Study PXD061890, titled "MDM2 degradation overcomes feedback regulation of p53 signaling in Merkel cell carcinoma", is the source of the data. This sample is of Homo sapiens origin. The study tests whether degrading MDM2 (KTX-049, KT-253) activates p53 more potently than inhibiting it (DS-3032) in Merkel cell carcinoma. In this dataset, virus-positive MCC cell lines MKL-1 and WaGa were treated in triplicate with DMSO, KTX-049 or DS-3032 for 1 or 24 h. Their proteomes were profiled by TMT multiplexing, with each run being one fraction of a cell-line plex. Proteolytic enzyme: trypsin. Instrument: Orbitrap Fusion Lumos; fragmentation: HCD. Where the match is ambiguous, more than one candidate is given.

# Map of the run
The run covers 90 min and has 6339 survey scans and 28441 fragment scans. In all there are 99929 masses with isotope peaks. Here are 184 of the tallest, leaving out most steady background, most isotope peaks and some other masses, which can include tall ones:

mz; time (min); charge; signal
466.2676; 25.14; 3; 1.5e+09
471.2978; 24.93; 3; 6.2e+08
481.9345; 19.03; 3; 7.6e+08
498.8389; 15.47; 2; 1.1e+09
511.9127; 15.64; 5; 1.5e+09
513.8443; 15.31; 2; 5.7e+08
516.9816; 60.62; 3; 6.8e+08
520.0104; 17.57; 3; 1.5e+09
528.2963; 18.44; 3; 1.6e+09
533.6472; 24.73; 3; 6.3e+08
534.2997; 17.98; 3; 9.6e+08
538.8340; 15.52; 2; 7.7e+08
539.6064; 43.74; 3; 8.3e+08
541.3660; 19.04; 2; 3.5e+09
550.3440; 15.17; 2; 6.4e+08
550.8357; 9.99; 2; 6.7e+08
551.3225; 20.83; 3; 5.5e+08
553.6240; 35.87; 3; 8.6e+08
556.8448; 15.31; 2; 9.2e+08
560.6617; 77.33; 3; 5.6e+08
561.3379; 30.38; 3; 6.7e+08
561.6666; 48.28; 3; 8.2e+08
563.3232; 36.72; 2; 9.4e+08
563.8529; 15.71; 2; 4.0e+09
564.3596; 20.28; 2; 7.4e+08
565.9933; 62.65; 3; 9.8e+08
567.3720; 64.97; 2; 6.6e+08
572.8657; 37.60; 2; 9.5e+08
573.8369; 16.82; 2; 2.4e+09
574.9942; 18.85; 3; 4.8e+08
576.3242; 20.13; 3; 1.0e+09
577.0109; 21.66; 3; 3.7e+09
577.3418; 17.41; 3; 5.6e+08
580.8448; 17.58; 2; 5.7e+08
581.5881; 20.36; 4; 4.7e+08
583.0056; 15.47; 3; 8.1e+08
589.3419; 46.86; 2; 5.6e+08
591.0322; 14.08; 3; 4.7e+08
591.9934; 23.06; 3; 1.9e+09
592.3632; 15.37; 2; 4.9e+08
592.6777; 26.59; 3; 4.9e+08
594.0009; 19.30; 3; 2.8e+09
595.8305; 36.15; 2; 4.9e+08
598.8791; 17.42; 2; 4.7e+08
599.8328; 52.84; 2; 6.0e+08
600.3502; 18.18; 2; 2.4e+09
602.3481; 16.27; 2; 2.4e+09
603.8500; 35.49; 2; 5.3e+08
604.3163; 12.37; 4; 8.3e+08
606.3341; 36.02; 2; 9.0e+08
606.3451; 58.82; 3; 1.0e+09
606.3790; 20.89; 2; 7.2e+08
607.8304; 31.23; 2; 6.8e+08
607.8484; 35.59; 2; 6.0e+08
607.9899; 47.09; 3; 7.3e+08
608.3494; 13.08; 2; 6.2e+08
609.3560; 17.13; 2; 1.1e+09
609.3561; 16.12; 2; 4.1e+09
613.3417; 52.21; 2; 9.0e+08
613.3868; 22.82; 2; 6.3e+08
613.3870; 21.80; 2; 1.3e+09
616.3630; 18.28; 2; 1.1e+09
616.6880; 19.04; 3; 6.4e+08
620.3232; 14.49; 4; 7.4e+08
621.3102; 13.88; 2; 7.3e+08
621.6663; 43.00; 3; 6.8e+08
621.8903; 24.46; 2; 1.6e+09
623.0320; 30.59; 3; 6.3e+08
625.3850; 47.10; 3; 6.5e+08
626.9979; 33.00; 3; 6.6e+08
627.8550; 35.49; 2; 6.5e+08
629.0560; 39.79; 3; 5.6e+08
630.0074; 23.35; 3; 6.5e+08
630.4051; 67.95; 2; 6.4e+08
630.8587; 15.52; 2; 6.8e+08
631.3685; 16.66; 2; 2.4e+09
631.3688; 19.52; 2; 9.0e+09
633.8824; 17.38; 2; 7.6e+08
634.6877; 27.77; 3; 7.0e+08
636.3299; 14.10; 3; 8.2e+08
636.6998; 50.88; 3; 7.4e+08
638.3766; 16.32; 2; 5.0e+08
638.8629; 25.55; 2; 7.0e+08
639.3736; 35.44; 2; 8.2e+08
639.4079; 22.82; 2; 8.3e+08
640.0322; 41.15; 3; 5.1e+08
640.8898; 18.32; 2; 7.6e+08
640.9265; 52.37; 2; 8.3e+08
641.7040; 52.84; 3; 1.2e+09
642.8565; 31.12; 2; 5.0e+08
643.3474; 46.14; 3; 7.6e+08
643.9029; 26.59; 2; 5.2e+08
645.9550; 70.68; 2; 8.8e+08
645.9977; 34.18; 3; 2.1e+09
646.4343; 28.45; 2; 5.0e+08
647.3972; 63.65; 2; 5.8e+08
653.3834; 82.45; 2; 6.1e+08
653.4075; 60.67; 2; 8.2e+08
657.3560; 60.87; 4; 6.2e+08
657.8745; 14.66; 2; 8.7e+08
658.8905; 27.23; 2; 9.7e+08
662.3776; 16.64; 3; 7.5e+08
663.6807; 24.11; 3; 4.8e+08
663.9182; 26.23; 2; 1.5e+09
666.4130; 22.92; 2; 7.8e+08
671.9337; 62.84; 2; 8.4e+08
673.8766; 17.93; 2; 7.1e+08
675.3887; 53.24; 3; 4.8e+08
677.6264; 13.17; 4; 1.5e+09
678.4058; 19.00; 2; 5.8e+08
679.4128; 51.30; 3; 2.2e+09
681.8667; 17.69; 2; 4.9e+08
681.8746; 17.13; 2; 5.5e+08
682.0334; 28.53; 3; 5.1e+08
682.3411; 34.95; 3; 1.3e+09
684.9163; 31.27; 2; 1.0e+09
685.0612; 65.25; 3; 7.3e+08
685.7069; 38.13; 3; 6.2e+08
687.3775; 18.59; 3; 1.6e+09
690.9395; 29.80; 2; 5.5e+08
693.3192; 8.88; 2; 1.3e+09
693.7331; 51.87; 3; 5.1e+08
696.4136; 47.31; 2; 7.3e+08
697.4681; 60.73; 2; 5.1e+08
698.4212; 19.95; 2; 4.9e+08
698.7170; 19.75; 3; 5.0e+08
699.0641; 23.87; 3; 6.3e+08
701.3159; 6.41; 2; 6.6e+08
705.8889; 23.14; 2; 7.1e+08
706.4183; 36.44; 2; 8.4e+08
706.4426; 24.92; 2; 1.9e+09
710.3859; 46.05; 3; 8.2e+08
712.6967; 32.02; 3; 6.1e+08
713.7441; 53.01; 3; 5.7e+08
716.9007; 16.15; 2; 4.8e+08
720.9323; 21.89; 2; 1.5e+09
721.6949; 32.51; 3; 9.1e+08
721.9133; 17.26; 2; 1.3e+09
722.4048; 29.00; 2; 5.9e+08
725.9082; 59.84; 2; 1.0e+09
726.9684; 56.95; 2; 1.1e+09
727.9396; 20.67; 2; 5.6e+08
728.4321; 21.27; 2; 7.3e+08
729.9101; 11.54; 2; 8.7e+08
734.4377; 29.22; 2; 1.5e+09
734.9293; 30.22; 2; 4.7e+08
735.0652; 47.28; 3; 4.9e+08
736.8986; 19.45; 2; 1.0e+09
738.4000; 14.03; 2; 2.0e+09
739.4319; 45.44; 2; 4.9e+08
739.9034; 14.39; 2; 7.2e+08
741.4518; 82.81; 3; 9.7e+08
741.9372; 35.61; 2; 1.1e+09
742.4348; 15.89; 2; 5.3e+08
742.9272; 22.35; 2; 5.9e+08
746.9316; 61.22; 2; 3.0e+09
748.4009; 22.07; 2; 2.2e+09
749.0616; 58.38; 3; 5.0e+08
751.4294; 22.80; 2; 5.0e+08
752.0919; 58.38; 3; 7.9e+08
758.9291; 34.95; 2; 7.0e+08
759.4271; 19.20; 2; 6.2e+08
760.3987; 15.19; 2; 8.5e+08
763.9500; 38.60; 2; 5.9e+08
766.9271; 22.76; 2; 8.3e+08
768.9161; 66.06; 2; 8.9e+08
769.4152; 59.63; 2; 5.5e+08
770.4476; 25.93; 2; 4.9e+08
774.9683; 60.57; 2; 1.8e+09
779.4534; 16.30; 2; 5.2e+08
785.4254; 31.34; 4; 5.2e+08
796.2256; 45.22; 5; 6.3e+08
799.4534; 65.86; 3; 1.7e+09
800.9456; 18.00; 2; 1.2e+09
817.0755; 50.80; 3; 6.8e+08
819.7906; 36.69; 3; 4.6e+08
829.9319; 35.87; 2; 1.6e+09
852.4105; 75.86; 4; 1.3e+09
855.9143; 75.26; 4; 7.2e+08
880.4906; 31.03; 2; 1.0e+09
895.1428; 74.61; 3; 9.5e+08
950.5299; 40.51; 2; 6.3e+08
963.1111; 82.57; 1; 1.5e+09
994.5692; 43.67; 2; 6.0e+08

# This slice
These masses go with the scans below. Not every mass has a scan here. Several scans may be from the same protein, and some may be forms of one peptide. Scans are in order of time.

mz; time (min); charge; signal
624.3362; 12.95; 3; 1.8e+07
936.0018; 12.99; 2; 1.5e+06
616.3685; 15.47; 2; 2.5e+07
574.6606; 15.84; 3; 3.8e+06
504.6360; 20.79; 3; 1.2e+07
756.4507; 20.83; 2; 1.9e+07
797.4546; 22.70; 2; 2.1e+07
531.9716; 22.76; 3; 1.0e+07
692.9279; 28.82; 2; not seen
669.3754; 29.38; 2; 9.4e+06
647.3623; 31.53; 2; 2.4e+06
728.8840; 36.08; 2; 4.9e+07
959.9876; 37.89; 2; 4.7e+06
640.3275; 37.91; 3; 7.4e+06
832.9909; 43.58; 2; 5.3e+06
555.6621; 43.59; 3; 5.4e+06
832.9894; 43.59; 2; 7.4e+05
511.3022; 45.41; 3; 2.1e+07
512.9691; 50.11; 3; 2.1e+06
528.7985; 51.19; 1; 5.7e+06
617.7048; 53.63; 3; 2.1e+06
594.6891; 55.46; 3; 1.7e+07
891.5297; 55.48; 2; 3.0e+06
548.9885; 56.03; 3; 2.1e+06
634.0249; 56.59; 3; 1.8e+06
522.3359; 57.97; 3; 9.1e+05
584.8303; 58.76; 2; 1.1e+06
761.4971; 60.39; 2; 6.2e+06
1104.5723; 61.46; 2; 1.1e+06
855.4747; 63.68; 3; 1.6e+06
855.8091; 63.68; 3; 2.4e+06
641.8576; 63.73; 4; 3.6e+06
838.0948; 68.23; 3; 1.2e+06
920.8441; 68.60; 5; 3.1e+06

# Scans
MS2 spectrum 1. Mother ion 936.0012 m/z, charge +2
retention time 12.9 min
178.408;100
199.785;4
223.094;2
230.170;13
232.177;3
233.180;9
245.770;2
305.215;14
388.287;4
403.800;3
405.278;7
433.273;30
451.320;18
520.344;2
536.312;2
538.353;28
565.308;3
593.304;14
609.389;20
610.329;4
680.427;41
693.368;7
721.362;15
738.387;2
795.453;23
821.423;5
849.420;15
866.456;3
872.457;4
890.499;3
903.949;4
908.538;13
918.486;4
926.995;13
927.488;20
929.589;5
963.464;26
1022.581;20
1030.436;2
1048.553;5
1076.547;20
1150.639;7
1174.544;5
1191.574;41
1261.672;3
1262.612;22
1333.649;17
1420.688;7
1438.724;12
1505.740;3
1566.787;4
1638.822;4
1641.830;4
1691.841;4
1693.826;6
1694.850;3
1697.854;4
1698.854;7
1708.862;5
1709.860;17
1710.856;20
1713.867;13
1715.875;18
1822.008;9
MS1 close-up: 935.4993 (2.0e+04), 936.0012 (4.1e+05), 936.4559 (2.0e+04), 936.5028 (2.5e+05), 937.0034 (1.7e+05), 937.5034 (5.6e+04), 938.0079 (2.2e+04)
Shortlist:
1. (tmtpro)-QC(cam)QQNLDAASK(tmtpro) (confidence 0.99)
Fragment matches: 305.215 (cleaved tag); 405.278 (a1); 433.273 (b1); 451.320 (y1); 520.344 (y2-H2O); 538.353 (y2); 565.308 (a2); 593.304 (b2); 609.389 (y3); 680.427 (y4); 693.368 (a3); 721.362 (b3); 795.453 (y5); 821.423 (a4); 849.420 (b4); 908.538 (y6); 926.995 (parent-H2O 2+); 927.488 (parent-NH3 2+); 963.464 (b5); 1022.581 (y7); 1048.553 (a6); 1076.547 (b6); 1150.639 (y8); 1174.544 (b7-NH3); 1191.574 (b7); 1261.672 (y9-NH3); 1262.612 (b8); 1333.649 (b9); 1420.688 (b10); 1438.724 (y10)

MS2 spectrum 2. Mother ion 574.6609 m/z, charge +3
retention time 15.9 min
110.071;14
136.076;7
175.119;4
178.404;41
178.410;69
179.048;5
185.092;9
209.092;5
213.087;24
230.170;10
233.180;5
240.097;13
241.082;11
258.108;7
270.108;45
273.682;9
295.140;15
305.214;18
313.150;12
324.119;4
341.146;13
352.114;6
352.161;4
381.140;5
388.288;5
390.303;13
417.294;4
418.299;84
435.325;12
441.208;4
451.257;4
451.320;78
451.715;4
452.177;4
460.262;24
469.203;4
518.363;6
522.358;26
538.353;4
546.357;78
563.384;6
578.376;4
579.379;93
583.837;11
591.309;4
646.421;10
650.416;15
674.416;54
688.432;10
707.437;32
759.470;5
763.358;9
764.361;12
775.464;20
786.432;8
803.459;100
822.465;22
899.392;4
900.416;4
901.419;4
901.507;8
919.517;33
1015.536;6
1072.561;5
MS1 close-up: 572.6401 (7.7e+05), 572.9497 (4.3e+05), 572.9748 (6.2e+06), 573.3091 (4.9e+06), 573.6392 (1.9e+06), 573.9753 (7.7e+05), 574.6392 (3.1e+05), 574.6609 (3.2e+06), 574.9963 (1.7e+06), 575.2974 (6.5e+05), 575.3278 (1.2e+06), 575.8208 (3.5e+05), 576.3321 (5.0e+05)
Shortlist:
1. (tmtpro)-LQQEPDGAGAK(tmtpro) (confidence 0.99)
Fragment matches: 185.092 (int(PD-CO)); 213.087 (int(PD)); 240.097 (int(QE-H2O)); 258.108 (int(QE)); 270.108 (int(PDG)); 305.214 (cleaved tag); 341.146 (int(PDGA)); 390.303 (a1); 418.299 (b1); 451.257 (y7-H2O 2+); 451.320 (y1); 460.262 (y7 2+); 469.203 (int(PDGAGA)); 518.363 (a2); 522.358 (y2); 546.357 (b2); 579.379 (y3); 646.421 (a3); 650.416 (y4); 674.416 (b3); 707.437 (y5); 775.464 (a4); 786.432 (b4-NH3); 803.459 (b4); 822.465 (y6); 901.507 (y7-H2O); 919.517 (y7); 1015.536 (b6); 1072.561 (b7)

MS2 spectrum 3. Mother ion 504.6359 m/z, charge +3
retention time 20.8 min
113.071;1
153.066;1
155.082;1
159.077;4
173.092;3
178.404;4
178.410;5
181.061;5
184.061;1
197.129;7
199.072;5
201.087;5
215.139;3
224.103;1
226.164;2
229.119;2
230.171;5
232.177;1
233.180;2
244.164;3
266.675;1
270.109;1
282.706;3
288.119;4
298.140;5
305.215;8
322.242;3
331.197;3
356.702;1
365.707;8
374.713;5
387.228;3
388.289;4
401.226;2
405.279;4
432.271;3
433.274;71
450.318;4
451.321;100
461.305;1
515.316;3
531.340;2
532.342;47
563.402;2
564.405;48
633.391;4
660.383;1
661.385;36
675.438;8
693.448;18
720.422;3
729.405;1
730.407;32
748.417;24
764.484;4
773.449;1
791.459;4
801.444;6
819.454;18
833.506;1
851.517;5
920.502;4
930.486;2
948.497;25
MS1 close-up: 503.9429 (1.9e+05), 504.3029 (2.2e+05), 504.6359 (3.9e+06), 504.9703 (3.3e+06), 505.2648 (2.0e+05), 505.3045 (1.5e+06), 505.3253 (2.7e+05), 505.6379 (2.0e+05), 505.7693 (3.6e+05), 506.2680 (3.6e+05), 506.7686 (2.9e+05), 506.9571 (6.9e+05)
Shortlist:
1. (tmtpro)-QVESAELK(tmtpro) (confidence 0.99)
Fragment matches: 159.077 (int(SA)); 173.092 (int(AE-CO)); 201.087 (int(AE)); 226.164 (y1 2+); 229.119 (int(VE)); 270.109 (int(ESA-H2O)); 282.706 (y2 2+); 288.119 (int(ESA)); 305.215 (cleaved tag); 405.279 (a1); 433.274 (b1); 451.321 (y1); 515.316 (b2-NH3); 532.342 (b2); 564.405 (y2); 633.391 (a3); 661.385 (b3); 675.438 (y3-H2O); 693.448 (y3); 720.422 (a4); 730.407 (b4-H2O); 748.417 (b4); 764.484 (y4); 791.459 (a5); 801.444 (b5-H2O); 819.454 (b5); 833.506 (y5-H2O); 851.517 (y5); 920.502 (a6); 930.486 (b6-H2O); 948.497 (b6)

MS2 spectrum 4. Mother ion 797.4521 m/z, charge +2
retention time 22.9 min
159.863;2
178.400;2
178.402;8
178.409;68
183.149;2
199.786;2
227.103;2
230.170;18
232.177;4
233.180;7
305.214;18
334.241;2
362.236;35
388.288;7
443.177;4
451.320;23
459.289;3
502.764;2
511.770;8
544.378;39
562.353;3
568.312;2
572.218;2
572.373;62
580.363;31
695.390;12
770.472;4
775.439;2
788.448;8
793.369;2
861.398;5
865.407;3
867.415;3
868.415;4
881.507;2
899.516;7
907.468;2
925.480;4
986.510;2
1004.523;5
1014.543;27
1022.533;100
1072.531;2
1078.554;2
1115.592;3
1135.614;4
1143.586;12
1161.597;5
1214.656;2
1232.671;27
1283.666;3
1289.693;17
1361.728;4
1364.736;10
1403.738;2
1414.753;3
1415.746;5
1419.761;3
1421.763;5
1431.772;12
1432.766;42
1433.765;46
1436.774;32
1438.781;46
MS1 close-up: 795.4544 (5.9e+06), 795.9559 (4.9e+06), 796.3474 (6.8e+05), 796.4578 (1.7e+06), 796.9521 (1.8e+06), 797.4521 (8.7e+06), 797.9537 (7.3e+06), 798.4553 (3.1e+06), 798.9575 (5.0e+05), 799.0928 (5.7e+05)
Shortlist:
1. (tmtpro)-GPLPETDEK(tmtpro) (confidence 0.98)
Fragment matches: 227.103 (int(PE)); 305.214 (cleaved tag); 334.241 (a1); 362.236 (b1); 443.177 (int(PETD)); 451.320 (y1); 459.289 (b2); 502.764 (y6-H2O 2+); 511.770 (y6 2+); 544.378 (a3); 562.353 (y2-H2O); 568.312 (y7 2+); 572.218 (int(PETDE)); 572.373 (b3); 580.363 (y2); 695.390 (y3); 788.448 (parent-H2O 2+); 881.507 (b6-H2O); 899.516 (b6); 907.468 (y5-H2O); 925.480 (y5); 1004.523 (y6-H2O); 1014.543 (b7); 1022.533 (y6); 1115.592 (a8); 1135.614 (y7); 1143.586 (b8); 1214.656 (y8-H2O); 1232.671 (y8)

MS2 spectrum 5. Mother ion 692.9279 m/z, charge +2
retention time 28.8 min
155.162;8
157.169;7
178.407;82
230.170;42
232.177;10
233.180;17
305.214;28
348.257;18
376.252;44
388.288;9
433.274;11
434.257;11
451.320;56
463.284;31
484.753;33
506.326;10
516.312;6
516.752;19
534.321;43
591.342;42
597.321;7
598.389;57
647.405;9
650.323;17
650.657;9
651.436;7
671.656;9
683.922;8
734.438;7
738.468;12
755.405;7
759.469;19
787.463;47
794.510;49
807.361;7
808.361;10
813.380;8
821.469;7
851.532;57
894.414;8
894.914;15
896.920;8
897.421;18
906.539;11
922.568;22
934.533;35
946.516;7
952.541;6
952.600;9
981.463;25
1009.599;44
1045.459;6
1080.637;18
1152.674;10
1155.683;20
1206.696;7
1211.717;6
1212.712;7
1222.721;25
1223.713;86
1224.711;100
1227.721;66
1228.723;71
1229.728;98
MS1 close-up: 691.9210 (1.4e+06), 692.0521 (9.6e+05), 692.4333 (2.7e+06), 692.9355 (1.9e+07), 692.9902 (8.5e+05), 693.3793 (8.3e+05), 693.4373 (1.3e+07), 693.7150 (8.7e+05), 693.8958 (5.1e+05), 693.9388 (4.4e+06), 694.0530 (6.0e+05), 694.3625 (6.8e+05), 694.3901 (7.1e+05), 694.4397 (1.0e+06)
Shortlist:
1. (tmtpro)-ASAGPVFK(tmtpro) (confidence 0.99)
Fragment matches: 305.214 (cleaved tag); 348.257 (a1); 376.252 (b1); 451.320 (y1); 463.284 (b2); 506.326 (a3); 516.312 (b3-H2O); 534.321 (b3); 591.342 (b4); 598.389 (y2); 683.922 (parent-H2O 2+); 759.469 (a6); 787.463 (b6); 794.510 (y4); 851.532 (y5); 906.539 (a7); 922.568 (y6); 934.533 (b7); 1009.599 (y7)
Probable second peptide in the scan: (tmtpro)-QTLSSLK(tmtpro) (2+, m/z 692.94): 647.405 (b3); 651.436 (y3); 734.438 (b4); 738.468 (y4); 821.469 (b5); 952.600 (y6)

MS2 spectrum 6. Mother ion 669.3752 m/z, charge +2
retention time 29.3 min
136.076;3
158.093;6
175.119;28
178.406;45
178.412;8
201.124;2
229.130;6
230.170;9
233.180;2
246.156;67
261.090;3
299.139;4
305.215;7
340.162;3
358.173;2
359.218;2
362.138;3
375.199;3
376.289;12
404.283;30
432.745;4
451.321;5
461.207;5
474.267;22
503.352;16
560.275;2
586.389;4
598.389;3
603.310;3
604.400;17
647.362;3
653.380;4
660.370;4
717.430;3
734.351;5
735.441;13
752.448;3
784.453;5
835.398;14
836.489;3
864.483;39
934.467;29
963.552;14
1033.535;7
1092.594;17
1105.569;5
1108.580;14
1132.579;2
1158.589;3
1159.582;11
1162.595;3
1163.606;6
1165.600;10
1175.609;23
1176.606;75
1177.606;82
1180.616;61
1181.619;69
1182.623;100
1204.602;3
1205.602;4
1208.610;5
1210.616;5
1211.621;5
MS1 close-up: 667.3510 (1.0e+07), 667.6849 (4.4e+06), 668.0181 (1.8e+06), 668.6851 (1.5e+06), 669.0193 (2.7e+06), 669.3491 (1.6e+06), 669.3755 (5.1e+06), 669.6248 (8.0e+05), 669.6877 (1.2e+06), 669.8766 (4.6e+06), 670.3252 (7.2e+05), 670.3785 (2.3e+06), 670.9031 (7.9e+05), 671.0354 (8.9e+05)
Shortlist:
1. (tmtpro)-VVTMEVEAR (confidence 0.99)
Fragment matches: 158.093 (y1-NH3); 175.119 (y1); 229.130 (y2-NH3); 246.156 (y2); 305.215 (cleaved tag); 358.173 (y3-NH3); 362.138 (int(TME)); 375.199 (y3); 376.289 (a1); 404.283 (b1); 461.207 (int(VTME)); 474.267 (y4); 503.352 (b2); 586.389 (b3-H2O); 603.310 (y5); 604.400 (b3); 660.370 (parent-H2O 2+); 717.430 (b4-H2O); 734.351 (y6); 735.441 (b4); 835.398 (y7); 836.489 (a5); 864.483 (b5); 934.467 (y8); 963.552 (b6); 1092.594 (b7)

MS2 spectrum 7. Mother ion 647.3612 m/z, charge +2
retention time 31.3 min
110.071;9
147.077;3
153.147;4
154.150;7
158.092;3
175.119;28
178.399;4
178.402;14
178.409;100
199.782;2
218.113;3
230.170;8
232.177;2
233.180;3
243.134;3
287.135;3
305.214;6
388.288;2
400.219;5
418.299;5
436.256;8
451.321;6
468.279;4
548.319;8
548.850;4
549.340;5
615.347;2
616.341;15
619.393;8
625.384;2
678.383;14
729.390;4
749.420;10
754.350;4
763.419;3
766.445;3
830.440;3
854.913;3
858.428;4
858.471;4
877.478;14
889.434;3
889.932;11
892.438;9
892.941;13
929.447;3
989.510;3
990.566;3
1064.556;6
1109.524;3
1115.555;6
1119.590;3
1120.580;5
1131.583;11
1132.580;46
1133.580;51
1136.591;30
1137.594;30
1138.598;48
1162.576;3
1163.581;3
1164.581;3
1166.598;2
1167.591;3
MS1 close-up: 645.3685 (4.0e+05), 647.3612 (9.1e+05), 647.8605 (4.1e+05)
Shortlist:
1. (tmtpro)-MLEAQLER (confidence 0.99)
Fragment matches: 158.092 (y1-NH3); 175.119 (y1); 287.135 (y2-NH3); 305.214 (cleaved tag); 400.219 (y3-NH3); 436.256 (b1); 549.340 (b2); 616.341 (y5); 678.383 (b3); 749.420 (b4); 858.471 (y7); 877.478 (b5); 990.566 (b6)

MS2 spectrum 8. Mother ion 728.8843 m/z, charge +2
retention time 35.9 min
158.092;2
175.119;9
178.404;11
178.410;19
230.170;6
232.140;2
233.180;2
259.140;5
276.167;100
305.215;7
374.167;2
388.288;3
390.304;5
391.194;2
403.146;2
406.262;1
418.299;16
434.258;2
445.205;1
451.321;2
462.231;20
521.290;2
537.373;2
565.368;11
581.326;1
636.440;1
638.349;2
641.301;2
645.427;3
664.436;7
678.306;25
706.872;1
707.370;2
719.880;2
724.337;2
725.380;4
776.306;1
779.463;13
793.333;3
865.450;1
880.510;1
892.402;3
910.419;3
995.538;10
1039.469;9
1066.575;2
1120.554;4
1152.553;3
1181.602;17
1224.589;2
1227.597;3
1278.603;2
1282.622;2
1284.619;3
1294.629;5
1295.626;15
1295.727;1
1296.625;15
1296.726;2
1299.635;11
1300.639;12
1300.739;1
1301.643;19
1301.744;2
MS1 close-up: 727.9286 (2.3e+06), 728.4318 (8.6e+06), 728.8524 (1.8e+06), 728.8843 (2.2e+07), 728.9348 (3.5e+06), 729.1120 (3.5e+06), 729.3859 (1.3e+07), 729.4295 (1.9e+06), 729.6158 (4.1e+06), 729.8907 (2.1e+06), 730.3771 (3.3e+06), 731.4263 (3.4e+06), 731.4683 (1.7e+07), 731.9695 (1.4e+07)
Shortlist:
1. (tmtpro)-LFVDTDADTR (confidence 0.99)
Fragment matches: 158.092 (y1-NH3); 175.119 (y1); 259.140 (y2-NH3); 276.167 (y2); 305.215 (cleaved tag); 374.167 (y3-NH3); 390.304 (a1); 391.194 (y3); 403.146 (int(DTDA)); 418.299 (b1); 445.205 (y4-NH3); 462.231 (y4); 537.373 (a2); 565.368 (b2); 636.440 (a3); 664.436 (b3); 678.306 (y6); 719.880 (parent-H2O 2+); 776.306 (y7-NH3); 779.463 (b4); 793.333 (y7); 880.510 (b5); 892.402 (y8); 995.538 (b6); 1039.469 (y9); 1066.575 (b7); 1181.602 (b8)

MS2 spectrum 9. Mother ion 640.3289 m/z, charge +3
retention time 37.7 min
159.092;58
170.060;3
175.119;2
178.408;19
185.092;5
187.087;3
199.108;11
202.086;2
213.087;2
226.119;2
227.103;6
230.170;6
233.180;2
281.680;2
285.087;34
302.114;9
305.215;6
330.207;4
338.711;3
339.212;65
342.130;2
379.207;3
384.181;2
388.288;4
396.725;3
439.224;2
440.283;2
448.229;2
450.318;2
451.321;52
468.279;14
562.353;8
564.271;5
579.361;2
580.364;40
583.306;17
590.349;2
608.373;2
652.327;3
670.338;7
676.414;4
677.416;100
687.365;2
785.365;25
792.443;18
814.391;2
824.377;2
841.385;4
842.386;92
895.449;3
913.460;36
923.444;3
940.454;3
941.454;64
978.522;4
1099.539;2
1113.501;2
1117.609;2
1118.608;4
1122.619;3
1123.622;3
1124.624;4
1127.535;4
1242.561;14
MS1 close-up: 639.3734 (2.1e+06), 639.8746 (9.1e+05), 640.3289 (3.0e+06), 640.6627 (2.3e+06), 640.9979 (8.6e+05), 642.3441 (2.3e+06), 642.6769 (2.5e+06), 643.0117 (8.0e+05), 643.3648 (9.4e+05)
Shortlist:
1. (tmtpro)-YDSDGVWDPEK(tmtpro) (confidence 0.99)
Fragment matches: 159.092 (Imm-W); 185.092 (int(DP-CO)); 199.108 (int(PE-CO)); 213.087 (int(DP)); 227.103 (int(PE)); 281.680 (y2-H2O 2+); 302.114 (int(WD)); 305.215 (cleaved tag); 330.207 (y3-H2O 2+); 339.212 (y3 2+); 342.130 (int(DPE)); 396.725 (y4 2+); 440.283 (a1); 451.321 (y1); 468.279 (b1); 562.353 (y2-H2O); 580.364 (y2); 583.306 (b2); 652.327 (b3-H2O); 670.338 (b3); 677.416 (y3); 785.365 (b4); 792.443 (y4); 814.391 (a5); 824.377 (b5-H2O); 842.386 (b5); 913.460 (a6); 923.444 (b6-H2O); 941.454 (b6); 978.522 (y5); 1099.539 (a7); 1127.535 (b7); 1242.561 (b8)

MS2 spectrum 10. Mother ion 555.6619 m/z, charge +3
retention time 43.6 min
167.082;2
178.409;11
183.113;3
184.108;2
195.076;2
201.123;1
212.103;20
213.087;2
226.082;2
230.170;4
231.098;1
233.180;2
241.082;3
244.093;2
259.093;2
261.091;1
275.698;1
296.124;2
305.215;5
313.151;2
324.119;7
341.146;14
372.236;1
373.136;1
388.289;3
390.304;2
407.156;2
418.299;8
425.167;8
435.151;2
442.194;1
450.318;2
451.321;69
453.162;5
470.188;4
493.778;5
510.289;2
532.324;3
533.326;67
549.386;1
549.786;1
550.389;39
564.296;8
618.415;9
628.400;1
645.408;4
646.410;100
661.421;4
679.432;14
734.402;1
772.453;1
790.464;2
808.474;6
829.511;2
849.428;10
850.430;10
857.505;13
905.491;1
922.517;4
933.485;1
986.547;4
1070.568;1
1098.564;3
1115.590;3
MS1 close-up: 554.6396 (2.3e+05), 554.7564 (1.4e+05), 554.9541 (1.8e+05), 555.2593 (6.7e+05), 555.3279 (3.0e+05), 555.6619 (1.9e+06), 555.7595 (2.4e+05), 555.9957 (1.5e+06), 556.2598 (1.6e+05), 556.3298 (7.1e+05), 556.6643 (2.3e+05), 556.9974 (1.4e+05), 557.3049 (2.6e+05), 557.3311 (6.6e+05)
Shortlist:
1. (tmtpro)-IDLPNEEVK(tmtpro) (confidence 0.99)
Fragment matches: 184.108 (int(PN-CO)); 212.103 (int(PN)); 226.082 (int(NE-H2O)); 231.098 (int(EE-CO)); 241.082 (int(EE-H2O)); 244.093 (int(NE)); 259.093 (int(EE)); 275.698 (y2 2+); 305.215 (cleaved tag); 341.146 (int(PNE)); 373.136 (int(NEE)); 390.304 (a1); 418.299 (b1); 451.321 (y1); 470.188 (int(PNEE)); 510.289 (y6 2+); 533.326 (b2); 550.389 (y2); 618.415 (a3); 628.400 (b3-H2O); 646.410 (b3); 661.421 (y3-H2O); 679.432 (y3); 790.464 (y4-H2O); 808.474 (y4); 829.511 (a5); 857.505 (b5); 905.491 (y5-NH3); 922.517 (y5); 986.547 (b6); 1098.564 (b7-NH3); 1115.590 (b7)

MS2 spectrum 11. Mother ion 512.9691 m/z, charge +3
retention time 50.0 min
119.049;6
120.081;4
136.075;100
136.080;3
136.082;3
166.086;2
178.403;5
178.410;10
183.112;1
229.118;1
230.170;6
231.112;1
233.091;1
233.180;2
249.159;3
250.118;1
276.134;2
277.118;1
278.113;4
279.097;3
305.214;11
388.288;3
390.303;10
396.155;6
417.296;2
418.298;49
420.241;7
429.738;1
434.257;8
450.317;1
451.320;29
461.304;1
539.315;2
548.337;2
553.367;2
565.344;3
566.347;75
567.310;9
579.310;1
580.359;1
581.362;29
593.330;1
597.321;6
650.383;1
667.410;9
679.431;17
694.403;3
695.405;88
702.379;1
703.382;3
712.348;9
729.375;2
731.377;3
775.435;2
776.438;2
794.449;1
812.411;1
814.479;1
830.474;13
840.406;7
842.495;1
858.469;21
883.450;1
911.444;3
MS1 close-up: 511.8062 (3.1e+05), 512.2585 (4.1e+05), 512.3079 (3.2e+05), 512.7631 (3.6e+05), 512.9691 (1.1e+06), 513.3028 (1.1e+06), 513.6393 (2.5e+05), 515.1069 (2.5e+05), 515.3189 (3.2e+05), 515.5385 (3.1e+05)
Shortlist:
1. (tmtpro)-LYNYLDK(tmtpro) (confidence 0.80)
2. (tmtpro)-IYNYLDK(tmtpro) (confidence 0.20)
The sequence fits with Ile and with Leu.
Fragment matches, taking the likeliest candidate: 136.075 (Imm-Y); 229.118 (int(LD)); 250.118 (int(YN-CO)); 278.113 (int(YN)); 305.214 (cleaved tag); 390.303 (a1); 418.298 (b1); 451.320 (y1); 548.337 (y2-H2O); 553.367 (a2); 566.347 (y2); 581.362 (b2); 667.410 (a3); 679.431 (y3); 695.405 (b3); 830.474 (a4); 842.495 (y4); 858.469 (b4)

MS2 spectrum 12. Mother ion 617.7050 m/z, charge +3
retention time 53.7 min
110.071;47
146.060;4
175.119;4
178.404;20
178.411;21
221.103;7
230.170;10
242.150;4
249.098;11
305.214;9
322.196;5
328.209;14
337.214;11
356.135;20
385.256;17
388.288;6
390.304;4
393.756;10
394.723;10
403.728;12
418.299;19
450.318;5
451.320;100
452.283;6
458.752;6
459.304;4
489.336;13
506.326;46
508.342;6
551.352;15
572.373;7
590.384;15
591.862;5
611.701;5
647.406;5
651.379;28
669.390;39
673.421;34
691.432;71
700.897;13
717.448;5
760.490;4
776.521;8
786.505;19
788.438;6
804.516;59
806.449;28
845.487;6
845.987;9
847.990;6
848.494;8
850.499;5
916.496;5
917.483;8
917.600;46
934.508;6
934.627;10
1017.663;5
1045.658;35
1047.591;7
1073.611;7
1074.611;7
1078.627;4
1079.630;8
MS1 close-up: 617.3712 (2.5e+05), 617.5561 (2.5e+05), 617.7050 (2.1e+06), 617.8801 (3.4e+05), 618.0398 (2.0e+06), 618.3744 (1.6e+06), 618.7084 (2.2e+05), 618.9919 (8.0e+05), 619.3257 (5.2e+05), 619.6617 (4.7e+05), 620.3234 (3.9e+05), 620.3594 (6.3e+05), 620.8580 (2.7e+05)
Shortlist:
1. (tmtpro)-LSSLVIQM(ox)AHK(tmtpro) (confidence 0.65)
2. (tmtpro)-LSSVLIQM(ox)AHK(tmtpro) (confidence 0.30)
These differ by one swap of neighbours.
Fragment matches, taking the likeliest candidate: 110.071 (Imm-H); 242.150 (int(IQ)); 305.214 (cleaved tag); 390.304 (a1); 403.728 (y4 2+); 418.299 (b1); 451.320 (y1); 611.701 (parent-H2O 3+); 700.897 (b10 2+); 776.521 (a5); 786.505 (b5-H2O); 788.438 (y4-H2O); 804.516 (b5); 806.449 (y4); 917.483 (y5-NH3); 917.600 (b6); 934.508 (y5); 1017.663 (a7); 1045.658 (b7); 1047.591 (y6)

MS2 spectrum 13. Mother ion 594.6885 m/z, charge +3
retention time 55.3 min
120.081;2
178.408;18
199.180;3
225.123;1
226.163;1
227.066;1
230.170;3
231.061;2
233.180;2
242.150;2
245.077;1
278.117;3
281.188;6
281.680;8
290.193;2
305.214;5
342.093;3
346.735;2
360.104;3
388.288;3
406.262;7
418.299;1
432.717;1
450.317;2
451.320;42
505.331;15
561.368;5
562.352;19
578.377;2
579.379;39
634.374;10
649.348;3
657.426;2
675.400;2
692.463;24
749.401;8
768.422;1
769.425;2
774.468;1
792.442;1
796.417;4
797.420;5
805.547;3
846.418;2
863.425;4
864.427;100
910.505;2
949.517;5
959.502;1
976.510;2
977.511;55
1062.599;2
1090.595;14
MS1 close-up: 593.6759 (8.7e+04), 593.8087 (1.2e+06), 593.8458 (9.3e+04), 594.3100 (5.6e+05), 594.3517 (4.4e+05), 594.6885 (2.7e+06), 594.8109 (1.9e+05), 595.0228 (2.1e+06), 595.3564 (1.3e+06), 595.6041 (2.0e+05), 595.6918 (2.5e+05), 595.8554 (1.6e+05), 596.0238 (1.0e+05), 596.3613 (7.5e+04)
Shortlist:
1. (tmtpro)-TVEDDLLLQK(tmtpro) (confidence 0.99)
Fragment matches: 226.163 (y1 2+); 227.066 (int(ED-H2O)); 231.061 (int(DD)); 242.150 (int(LQ)); 245.077 (int(ED)); 281.680 (y2-NH3 2+); 290.193 (y2 2+); 305.214 (cleaved tag); 342.093 (int(EDD-H2O)); 346.735 (y3 2+); 360.104 (int(EDD)); 406.262 (b1); 451.320 (y1); 505.331 (b2); 561.368 (y2-H2O); 562.352 (y2-NH3); 579.379 (y2); 634.374 (b3); 692.463 (y3); 749.401 (b4); 805.547 (y4); 846.418 (b5-H2O); 864.427 (b5); 949.517 (a6); 959.502 (b6-H2O); 977.511 (b6); 1062.599 (a7); 1090.595 (b7)

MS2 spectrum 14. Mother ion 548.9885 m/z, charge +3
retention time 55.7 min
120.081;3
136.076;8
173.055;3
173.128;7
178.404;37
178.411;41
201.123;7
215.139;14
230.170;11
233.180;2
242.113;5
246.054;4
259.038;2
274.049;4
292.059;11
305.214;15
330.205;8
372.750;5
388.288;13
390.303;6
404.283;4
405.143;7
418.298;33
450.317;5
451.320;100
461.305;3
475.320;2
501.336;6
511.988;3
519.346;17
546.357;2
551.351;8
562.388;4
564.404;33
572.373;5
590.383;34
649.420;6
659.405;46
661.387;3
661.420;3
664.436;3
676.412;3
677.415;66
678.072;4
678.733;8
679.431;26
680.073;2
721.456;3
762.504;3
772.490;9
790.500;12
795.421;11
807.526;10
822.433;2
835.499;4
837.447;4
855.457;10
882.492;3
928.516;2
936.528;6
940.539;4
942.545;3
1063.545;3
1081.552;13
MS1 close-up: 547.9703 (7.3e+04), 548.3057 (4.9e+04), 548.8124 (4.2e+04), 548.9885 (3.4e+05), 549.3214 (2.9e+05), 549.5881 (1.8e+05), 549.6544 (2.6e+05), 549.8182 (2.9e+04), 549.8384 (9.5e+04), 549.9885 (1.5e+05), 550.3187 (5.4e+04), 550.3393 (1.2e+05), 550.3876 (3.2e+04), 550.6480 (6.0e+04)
Shortlist: no reliable match

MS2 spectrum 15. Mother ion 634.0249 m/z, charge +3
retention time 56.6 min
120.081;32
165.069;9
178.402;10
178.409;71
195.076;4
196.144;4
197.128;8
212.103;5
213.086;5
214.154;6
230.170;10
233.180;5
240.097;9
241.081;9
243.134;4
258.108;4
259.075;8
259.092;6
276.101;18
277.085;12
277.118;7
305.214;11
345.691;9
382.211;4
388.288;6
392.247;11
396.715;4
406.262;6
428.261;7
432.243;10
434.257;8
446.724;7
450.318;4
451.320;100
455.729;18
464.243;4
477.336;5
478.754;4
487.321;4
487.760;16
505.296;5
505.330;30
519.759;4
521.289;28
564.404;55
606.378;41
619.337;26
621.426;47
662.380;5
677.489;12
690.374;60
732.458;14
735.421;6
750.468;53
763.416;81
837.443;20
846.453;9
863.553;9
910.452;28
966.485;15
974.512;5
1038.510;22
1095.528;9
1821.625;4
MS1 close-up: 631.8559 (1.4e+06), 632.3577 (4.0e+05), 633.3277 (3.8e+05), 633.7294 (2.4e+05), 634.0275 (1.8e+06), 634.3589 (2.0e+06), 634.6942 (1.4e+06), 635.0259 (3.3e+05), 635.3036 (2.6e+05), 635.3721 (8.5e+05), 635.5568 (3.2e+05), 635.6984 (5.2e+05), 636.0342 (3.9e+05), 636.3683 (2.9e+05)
Shortlist:
1. (tmtpro)-EANAFEEQLLK(tmtpro) (confidence 0.99)
Fragment matches: 120.081 (Imm-F); 305.214 (cleaved tag); 406.262 (a1); 434.257 (b1); 451.320 (y1); 505.296 (b2); 564.404 (y2); 619.337 (b3); 662.380 (a4); 677.489 (y3); 690.374 (b4); 837.443 (b5); 966.485 (b6); 1095.528 (b7)

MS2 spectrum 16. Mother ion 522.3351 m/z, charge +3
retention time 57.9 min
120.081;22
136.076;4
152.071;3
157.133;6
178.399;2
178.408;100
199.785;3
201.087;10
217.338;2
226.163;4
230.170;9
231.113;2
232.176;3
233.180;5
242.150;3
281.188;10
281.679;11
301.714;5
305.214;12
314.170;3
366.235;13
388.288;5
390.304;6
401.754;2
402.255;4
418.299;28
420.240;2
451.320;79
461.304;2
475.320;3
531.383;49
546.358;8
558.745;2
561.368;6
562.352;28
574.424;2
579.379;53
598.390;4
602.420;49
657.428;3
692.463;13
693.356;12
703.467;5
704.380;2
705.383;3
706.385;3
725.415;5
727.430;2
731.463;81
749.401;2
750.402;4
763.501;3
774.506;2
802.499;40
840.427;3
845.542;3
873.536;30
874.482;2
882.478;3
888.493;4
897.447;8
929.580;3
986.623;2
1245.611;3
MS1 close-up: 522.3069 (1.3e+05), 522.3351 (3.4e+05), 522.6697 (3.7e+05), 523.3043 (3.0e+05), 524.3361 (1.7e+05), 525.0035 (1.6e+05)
Shortlist:
1. (tmtpro)-LLAEAALQK(tmtpro) (confidence 0.99)
Fragment matches: 201.087 (int(AE)); 226.163 (y1 2+); 242.150 (int(LQ)); 281.679 (y2-NH3 2+); 305.214 (cleaved tag); 314.170 (int(LAE)); 390.304 (a1); 418.299 (b1); 451.320 (y1); 531.383 (b2); 561.368 (y2-H2O); 562.352 (y2-NH3); 574.424 (a3); 579.379 (y2); 602.420 (b3); 692.463 (y3); 703.467 (a4); 731.463 (b4); 763.501 (y4); 774.506 (a5); 802.499 (b5); 845.542 (a6); 873.536 (b6); 986.623 (b7)

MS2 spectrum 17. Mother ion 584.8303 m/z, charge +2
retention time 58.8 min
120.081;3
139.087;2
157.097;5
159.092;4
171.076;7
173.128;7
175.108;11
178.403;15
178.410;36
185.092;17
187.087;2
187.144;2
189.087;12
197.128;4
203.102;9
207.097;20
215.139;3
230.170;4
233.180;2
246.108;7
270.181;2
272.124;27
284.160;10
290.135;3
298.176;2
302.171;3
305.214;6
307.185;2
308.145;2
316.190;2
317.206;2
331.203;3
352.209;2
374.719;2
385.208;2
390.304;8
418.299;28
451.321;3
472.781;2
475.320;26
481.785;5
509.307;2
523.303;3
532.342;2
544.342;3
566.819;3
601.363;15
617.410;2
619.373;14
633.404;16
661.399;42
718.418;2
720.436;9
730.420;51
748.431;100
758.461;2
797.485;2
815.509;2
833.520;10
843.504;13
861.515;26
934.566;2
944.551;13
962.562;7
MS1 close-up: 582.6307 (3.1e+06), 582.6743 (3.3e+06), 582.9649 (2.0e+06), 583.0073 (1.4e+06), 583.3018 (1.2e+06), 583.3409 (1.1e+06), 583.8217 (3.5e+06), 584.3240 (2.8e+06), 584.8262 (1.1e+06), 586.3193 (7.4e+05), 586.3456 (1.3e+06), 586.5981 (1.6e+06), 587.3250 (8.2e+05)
Shortlist:
1. (tmtpro)-IGWSLTTS (confidence 0.99)
Fragment matches: 159.092 (Imm-W); 175.108 (int(TT-CO)); 185.092 (int(TT-H2O)); 187.144 (int(LT-CO)); 189.087 (y2-H2O); 197.128 (int(LT-H2O)); 203.102 (int(TT)); 207.097 (y2); 215.139 (int(LT)); 284.160 (int(SLT-H2O)); 290.135 (y3-H2O); 302.171 (int(SLT)); 305.214 (cleaved tag); 308.145 (y3); 390.304 (a1); 418.299 (b1); 475.320 (b2); 633.404 (a3); 661.399 (b3); 720.436 (a4); 730.420 (b4-H2O); 748.431 (b4); 833.520 (a5); 843.504 (b5-H2O); 861.515 (b5); 934.566 (a6); 944.551 (b6-H2O); 962.562 (b6)

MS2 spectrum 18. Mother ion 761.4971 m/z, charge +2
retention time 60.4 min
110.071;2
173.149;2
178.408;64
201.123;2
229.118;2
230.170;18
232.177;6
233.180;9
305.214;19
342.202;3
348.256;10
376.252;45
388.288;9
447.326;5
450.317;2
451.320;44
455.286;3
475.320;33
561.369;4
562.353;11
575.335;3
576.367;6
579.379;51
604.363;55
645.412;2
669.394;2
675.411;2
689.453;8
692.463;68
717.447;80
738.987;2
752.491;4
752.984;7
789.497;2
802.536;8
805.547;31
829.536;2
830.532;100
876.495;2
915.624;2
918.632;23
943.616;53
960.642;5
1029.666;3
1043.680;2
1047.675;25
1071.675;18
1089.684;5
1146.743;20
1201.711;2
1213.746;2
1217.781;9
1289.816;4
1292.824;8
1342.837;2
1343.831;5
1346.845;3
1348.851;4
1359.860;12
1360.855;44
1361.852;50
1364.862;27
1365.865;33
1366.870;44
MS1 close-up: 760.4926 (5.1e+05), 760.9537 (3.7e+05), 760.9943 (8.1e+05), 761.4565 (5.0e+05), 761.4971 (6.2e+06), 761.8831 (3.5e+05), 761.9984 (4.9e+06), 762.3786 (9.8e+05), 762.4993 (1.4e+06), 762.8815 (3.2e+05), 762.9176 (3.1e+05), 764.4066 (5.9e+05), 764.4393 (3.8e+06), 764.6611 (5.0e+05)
Shortlist:
1. (tmtpro)-AVELIIQK(tmtpro) (confidence 0.99)
Fragment matches: 201.123 (int(VE-CO)); 229.118 (int(VE)); 305.214 (cleaved tag); 342.202 (int(VEL)); 348.256 (a1); 376.252 (b1); 447.326 (a2); 451.320 (y1); 455.286 (int(VELI)); 475.320 (b2); 561.369 (y2-H2O); 562.353 (y2-NH3); 576.367 (a3); 579.379 (y2); 604.363 (b3); 689.453 (a4); 692.463 (y3); 717.447 (b4); 752.491 (parent-H2O 2+); 752.984 (parent-NH3 2+); 802.536 (a5); 805.547 (y4); 830.532 (b5); 915.624 (a6); 918.632 (y5); 943.616 (b6); 1029.666 (y6-H2O); 1043.680 (a7); 1047.675 (y6); 1071.675 (b7); 1146.743 (y7)

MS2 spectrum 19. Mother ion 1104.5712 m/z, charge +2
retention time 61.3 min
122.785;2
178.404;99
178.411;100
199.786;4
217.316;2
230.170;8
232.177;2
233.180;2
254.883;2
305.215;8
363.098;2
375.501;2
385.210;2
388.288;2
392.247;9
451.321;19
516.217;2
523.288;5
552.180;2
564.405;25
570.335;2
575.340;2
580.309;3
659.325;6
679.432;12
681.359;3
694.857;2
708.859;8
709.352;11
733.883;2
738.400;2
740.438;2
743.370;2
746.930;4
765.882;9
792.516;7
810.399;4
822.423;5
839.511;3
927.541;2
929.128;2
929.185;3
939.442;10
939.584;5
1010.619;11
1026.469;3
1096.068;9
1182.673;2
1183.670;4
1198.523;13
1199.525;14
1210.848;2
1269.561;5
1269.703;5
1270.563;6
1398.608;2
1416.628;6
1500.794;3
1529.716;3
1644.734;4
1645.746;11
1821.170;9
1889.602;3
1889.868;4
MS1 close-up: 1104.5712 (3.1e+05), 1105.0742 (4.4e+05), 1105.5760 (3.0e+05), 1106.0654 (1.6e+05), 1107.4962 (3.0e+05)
Shortlist:
1. (tmtpro)-SMGETESGDAFLDLK(tmtpro) (confidence 0.99)
Fragment matches: 305.215 (cleaved tag); 392.247 (b1); 451.321 (y1); 523.288 (b2); 564.405 (y2); 580.309 (b3); 679.432 (y3); 681.359 (a4); 709.352 (b4); 792.516 (y4); 810.399 (b5); 939.442 (b6); 939.584 (y5); 1010.619 (y6); 1026.469 (b7); 1096.068 (parent-NH3 2+); 1182.673 (y8); 1183.670 (y8 13C); 1198.523 (b9); 1199.525 (b9 13C); 1269.561 (b10); 1269.703 (y9); 1270.563 (b10 13C); 1398.608 (b11-H2O); 1416.628 (b11); 1529.716 (b12); 1644.734 (b13)

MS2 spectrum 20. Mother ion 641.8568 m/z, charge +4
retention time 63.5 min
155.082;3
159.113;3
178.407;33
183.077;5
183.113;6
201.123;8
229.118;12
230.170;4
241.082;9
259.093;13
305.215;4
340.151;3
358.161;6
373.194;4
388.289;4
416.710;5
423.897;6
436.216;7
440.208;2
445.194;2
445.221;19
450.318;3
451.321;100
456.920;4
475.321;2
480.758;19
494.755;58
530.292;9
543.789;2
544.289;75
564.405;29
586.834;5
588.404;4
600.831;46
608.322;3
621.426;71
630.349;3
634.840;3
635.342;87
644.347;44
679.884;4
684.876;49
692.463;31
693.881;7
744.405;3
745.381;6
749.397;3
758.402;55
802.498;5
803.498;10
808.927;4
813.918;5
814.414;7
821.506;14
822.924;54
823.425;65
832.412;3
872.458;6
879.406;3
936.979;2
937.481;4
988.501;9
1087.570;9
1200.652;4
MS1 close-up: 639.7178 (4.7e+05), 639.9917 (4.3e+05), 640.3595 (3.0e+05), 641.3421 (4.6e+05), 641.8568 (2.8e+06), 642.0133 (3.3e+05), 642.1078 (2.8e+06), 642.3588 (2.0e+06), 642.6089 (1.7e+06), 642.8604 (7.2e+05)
Shortlist:
1. (tmtpro)-ESSHSGVVLSVEEVEAGLK(tmtpro) (confidence 0.99)
Fragment matches: 183.113 (int(LS-H2O)); 201.123 (int(LS)); 229.118 (int(VE)); 241.082 (int(EE-H2O)); 259.093 (int(EE)); 305.215 (cleaved tag); 340.151 (int(VEE-H2O)); 358.161 (int(VEE)); 373.194 (b4 2+); 416.710 (b5 2+); 436.216 (b6-H2O 2+); 445.194 (int(SVEE)); 445.221 (b6 2+); 451.321 (y1); 494.755 (b7 2+); 544.289 (b8 2+); 564.405 (y2); 600.831 (b9 2+); 608.322 (b3); 621.426 (y3); 635.342 (b10-H2O 2+); 644.347 (b10 2+); 684.876 (b11-H2O 2+); 692.463 (y4); 693.881 (b11 2+); 745.381 (b4); 749.397 (b12-H2O 2+); 758.402 (b12 2+); 803.498 (y5-H2O); 813.918 (b13-H2O 2+); 814.414 (b13-H2O 2+ 13C); 821.506 (y5); 822.924 (b13 2+); 823.425 (b13 2+ 13C); 832.412 (b5); 872.458 (b14 2+); 936.979 (b15 2+); 937.481 (b15 2+ 13C); 988.501 (b7); 1087.570 (b8); 1200.652 (b9)

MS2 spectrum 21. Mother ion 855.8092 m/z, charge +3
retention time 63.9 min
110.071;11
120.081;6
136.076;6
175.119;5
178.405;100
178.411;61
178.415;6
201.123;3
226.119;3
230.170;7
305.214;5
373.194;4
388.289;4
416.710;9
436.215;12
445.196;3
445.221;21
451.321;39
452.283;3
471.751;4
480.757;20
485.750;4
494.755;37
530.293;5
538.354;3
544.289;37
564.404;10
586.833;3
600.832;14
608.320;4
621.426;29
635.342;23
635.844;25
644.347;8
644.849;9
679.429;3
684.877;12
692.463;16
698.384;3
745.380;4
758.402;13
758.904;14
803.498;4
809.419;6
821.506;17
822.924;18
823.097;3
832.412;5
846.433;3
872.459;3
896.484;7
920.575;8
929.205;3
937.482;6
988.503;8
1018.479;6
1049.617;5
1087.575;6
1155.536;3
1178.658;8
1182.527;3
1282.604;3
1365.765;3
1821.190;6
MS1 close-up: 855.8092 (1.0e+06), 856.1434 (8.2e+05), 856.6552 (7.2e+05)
Shortlist:
1. (tmtpro)-ESSHSGVVLSVEEVEAGLK(tmtpro) isolated at M+1 (confidence 0.99)
Fragment matches: 110.071 (Imm-H); 201.123 (int(LS)); 305.214 (cleaved tag); 373.194 (b4 2+); 416.710 (b5 2+); 436.215 (b6-H2O 2+); 445.196 (int(SVEE)); 445.221 (b6 2+); 451.321 (y1); 485.750 (b7-H2O 2+); 494.755 (b7 2+); 544.289 (b8 2+); 564.404 (y2); 600.832 (b9 2+); 608.320 (b3); 621.426 (y3); 635.342 (b10-H2O 2+); 635.844 (b10-H2O 2+ 13C); 644.347 (b10 2+); 644.849 (b10 2+ 13C); 684.877 (b11-H2O 2+); 692.463 (y4); 745.380 (b4); 758.402 (b12 2+); 758.904 (b12 2+ 13C); 803.498 (y5-H2O); 821.506 (y5); 822.924 (b13 2+); 832.412 (b5); 872.459 (b14 2+); 920.575 (y6); 988.503 (b7); 1049.617 (y7); 1087.575 (b8); 1178.658 (y8)

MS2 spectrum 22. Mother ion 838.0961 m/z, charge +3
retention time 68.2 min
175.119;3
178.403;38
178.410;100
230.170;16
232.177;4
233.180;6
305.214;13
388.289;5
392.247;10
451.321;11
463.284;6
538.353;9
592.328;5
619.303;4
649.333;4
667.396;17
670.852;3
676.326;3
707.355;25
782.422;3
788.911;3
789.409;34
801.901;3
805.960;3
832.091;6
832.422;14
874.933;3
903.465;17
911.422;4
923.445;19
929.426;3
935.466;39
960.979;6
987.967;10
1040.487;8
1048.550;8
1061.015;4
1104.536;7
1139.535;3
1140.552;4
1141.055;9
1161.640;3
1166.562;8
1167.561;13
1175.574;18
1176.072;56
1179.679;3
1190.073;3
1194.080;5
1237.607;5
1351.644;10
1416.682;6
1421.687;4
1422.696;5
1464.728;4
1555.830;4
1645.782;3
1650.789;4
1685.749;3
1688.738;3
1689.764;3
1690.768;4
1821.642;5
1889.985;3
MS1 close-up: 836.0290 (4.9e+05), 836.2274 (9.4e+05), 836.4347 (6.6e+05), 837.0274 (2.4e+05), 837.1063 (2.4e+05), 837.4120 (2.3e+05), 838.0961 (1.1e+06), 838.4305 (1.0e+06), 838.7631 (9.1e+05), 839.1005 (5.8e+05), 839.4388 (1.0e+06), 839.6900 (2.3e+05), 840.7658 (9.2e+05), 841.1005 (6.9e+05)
Shortlist:
1. (tmtpro)-SAEDLDLLNASFQDESK(tmtpro) + a sodium ion in place of a proton (+21.982 Da) (site open) (confidence 0.90)
Fragment matches: 305.214 (cleaved tag); 392.247 (b1); 451.321 (y1); 463.284 (b2); 538.353 (y2); 592.328 (b3); 619.303 (y8 2+); 667.396 (y3); 676.326 (y9 2+); 707.355 (b4); 789.409 (y11 2+); 832.091 (parent-H2O 3+); 832.422 (parent-NH3 3+); 903.465 (y13 2+); 935.466 (b6); 960.979 (y14 2+); 1048.550 (b7); 1061.015 (y16 2+); 1161.640 (b8); 1166.562 (y7); 1237.607 (y8); 1351.644 (y9); 1464.728 (y10)

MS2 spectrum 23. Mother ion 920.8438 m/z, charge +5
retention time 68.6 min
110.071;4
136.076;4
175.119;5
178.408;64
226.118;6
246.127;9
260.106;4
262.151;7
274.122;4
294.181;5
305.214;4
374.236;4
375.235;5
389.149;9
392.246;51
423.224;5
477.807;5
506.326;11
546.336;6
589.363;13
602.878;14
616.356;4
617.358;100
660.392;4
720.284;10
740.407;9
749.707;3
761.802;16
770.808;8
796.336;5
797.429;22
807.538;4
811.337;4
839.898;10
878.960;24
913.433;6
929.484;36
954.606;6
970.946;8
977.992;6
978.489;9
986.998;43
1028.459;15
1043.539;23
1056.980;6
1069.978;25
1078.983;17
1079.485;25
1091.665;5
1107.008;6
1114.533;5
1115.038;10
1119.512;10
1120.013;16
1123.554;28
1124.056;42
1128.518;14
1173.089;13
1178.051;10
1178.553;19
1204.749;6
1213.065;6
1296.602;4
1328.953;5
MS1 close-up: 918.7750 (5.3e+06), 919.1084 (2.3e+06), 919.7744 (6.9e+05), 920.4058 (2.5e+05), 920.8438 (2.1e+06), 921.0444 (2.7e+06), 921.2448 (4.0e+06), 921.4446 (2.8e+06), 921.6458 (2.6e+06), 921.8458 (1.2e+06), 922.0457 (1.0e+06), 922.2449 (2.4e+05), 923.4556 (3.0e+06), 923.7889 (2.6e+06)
Shortlist:
1. (tmtpro)-SPQPPVEEEDEHFDDTVVC(cam)LDTYNC(cam)DLHFK(tmtpro)ISR (confidence 0.99)
Fragment matches: 110.071 (Imm-H); 136.076 (Imm-Y); 175.119 (y1); 226.118 (int(PQ)); 246.127 (int(C(cam)L-CO)); 260.106 (int(VC(cam))); 262.151 (y2); 274.122 (int(C(cam)L)); 294.181 (int(PPV)); 305.214 (cleaved tag); 375.235 (y3); 389.149 (int(C(cam)LD)); 392.246 (b1); 423.224 (int(PPVE)); 477.807 (y5 2+); 546.336 (y6 2+); 589.363 (a3); 602.878 (y7 2+); 617.358 (b3); 660.392 (y8 2+); 740.407 (y9 2+); 797.429 (y10 2+); 807.538 (y4); 839.898 (b12 2+); 878.960 (y11 2+); 913.433 (b13 2+); 929.484 (y12 2+); 954.606 (y5); 970.946 (b14 2+); 977.992 (y13-H2O 2+); 978.489 (y13-NH3 2+); 986.998 (y13 2+); 1028.459 (b15 2+); 1043.539 (y14 2+); 1069.978 (b16-H2O 2+); 1078.983 (b16 2+); 1079.485 (b16 2+ 13C); 1091.665 (y6); 1115.038 (y15-NH3 2+); 1119.512 (b17-H2O 2+); 1120.013 (b17-NH3 2+); 1123.554 (y15 2+); 1124.056 (y15 2+ 13C); 1128.518 (b17 2+); 1173.089 (y16 2+); 1178.051 (b18 2+); 1178.553 (b18 2+ 13C); 1204.749 (y7)

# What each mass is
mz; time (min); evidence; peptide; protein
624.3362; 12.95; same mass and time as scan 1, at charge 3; (tmtpro)-QC(cam)QQNLDAASK(tmtpro); MAD1L1
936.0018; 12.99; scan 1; (tmtpro)-QC(cam)QQNLDAASK(tmtpro); MAD1L1
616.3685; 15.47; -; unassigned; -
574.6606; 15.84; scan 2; (tmtpro)-LQQEPDGAGAK(tmtpro); DGKZ
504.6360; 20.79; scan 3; (tmtpro)-QVESAELK(tmtpro); MAD1L1
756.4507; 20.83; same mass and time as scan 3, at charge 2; (tmtpro)-QVESAELK(tmtpro); MAD1L1
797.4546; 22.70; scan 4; (tmtpro)-GPLPETDEK(tmtpro); FRA10AC1
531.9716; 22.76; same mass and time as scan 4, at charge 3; (tmtpro)-GPLPETDEK(tmtpro); FRA10AC1
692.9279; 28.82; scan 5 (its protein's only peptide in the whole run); (tmtpro)-ASAGPVFK(tmtpro); CSDC2 (rests on one peptide)
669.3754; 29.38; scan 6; (tmtpro)-VVTMEVEAR; CPNE1
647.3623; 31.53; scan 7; (tmtpro)-MLEAQLER; MAD1L1
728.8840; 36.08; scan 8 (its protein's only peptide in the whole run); (tmtpro)-LFVDTDADTR; UCK2 (rests on one peptide)
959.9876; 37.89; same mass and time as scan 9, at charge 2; (tmtpro)-YDSDGVWDPEK(tmtpro); EIF4ENIF1
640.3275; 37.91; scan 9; (tmtpro)-YDSDGVWDPEK(tmtpro); EIF4ENIF1
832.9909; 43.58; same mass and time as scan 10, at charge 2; (tmtpro)-IDLPNEEVK(tmtpro); SYNJ1
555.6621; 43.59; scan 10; (tmtpro)-IDLPNEEVK(tmtpro); SYNJ1
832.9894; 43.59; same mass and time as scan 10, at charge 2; (tmtpro)-IDLPNEEVK(tmtpro); SYNJ1
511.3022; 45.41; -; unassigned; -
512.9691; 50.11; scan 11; (tmtpro)-LYNYLDK(tmtpro) (I or L uncertain); C4A (or a close relative)
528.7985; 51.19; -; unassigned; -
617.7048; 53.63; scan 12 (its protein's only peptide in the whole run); (tmtpro)-LSSLVIQM(ox)AHK(tmtpro) (uncertain); AKAP4, if the peptide is right (rests on one peptide)
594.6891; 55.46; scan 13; (tmtpro)-TVEDDLLLQK(tmtpro); FRA10AC1
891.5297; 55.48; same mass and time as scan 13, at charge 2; (tmtpro)-TVEDDLLLQK(tmtpro); FRA10AC1
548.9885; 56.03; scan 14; unassigned; -
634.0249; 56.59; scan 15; (tmtpro)-EANAFEEQLLK(tmtpro); BUB1
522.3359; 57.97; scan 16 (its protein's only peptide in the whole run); (tmtpro)-LLAEAALQK(tmtpro); WDR35 (rests on one peptide)
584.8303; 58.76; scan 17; (tmtpro)-IGWSLTTS; HNRNPU
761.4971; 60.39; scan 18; (tmtpro)-AVELIIQK(tmtpro); NOVA1
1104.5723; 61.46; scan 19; (tmtpro)-SMGETESGDAFLDLK(tmtpro); EIF4ENIF1
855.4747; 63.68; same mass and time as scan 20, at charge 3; (tmtpro)-ESSHSGVVLSVEEVEAGLK(tmtpro); EIF4ENIF1
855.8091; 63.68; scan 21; (tmtpro)-ESSHSGVVLSVEEVEAGLK(tmtpro) isolated at M+1; EIF4ENIF1
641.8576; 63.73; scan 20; (tmtpro)-ESSHSGVVLSVEEVEAGLK(tmtpro); EIF4ENIF1
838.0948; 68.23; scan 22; (tmtpro)-SAEDLDLLNASFQDESK(tmtpro) with a sodium ion in place of a proton (+21.982 Da) (unlocalised); SYNJ1
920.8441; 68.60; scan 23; (tmtpro)-SPQPPVEEEDEHFDDTVVC(cam)LDTYNC(cam)DLHFK(tmtpro)ISR; HNRNPU

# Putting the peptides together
- Scans 1, 3 and 7: 3 peptides of Mitotic spindle assembly checkpoint protein MAD1 (MAD1L1, Q9Y6D9). These scans cover residues 133-143, 521-528 and 607-614 of its 718 residues.
- Scans 4 and 13: 2 peptides of Protein FRA10AC1 (FRA10AC1, Q70Z53). These scans cover residues 27-36 and 292-300 of its 315 residues.
- Scans 9, 19, 20 and 21: 3 peptides of Eukaryotic translation initiation factor 4E transporter (EIF4ENIF1, Q9NRA8). These scans cover residues 5-19, 55-65 and 425-443 of its 985 residues.
- Scans 10 and 22: 2 peptides of Synaptojanin-1 (SYNJ1, O43426). These scans cover residues 735-743 and 820-836 of its 1573 residues.
- Scans 17 and 23: 2 peptides of Heterogeneous nuclear ribonucleoprotein U (HNRNPU, Q00839). These scans cover residues 271-303 and 361-368 of its 825 residues.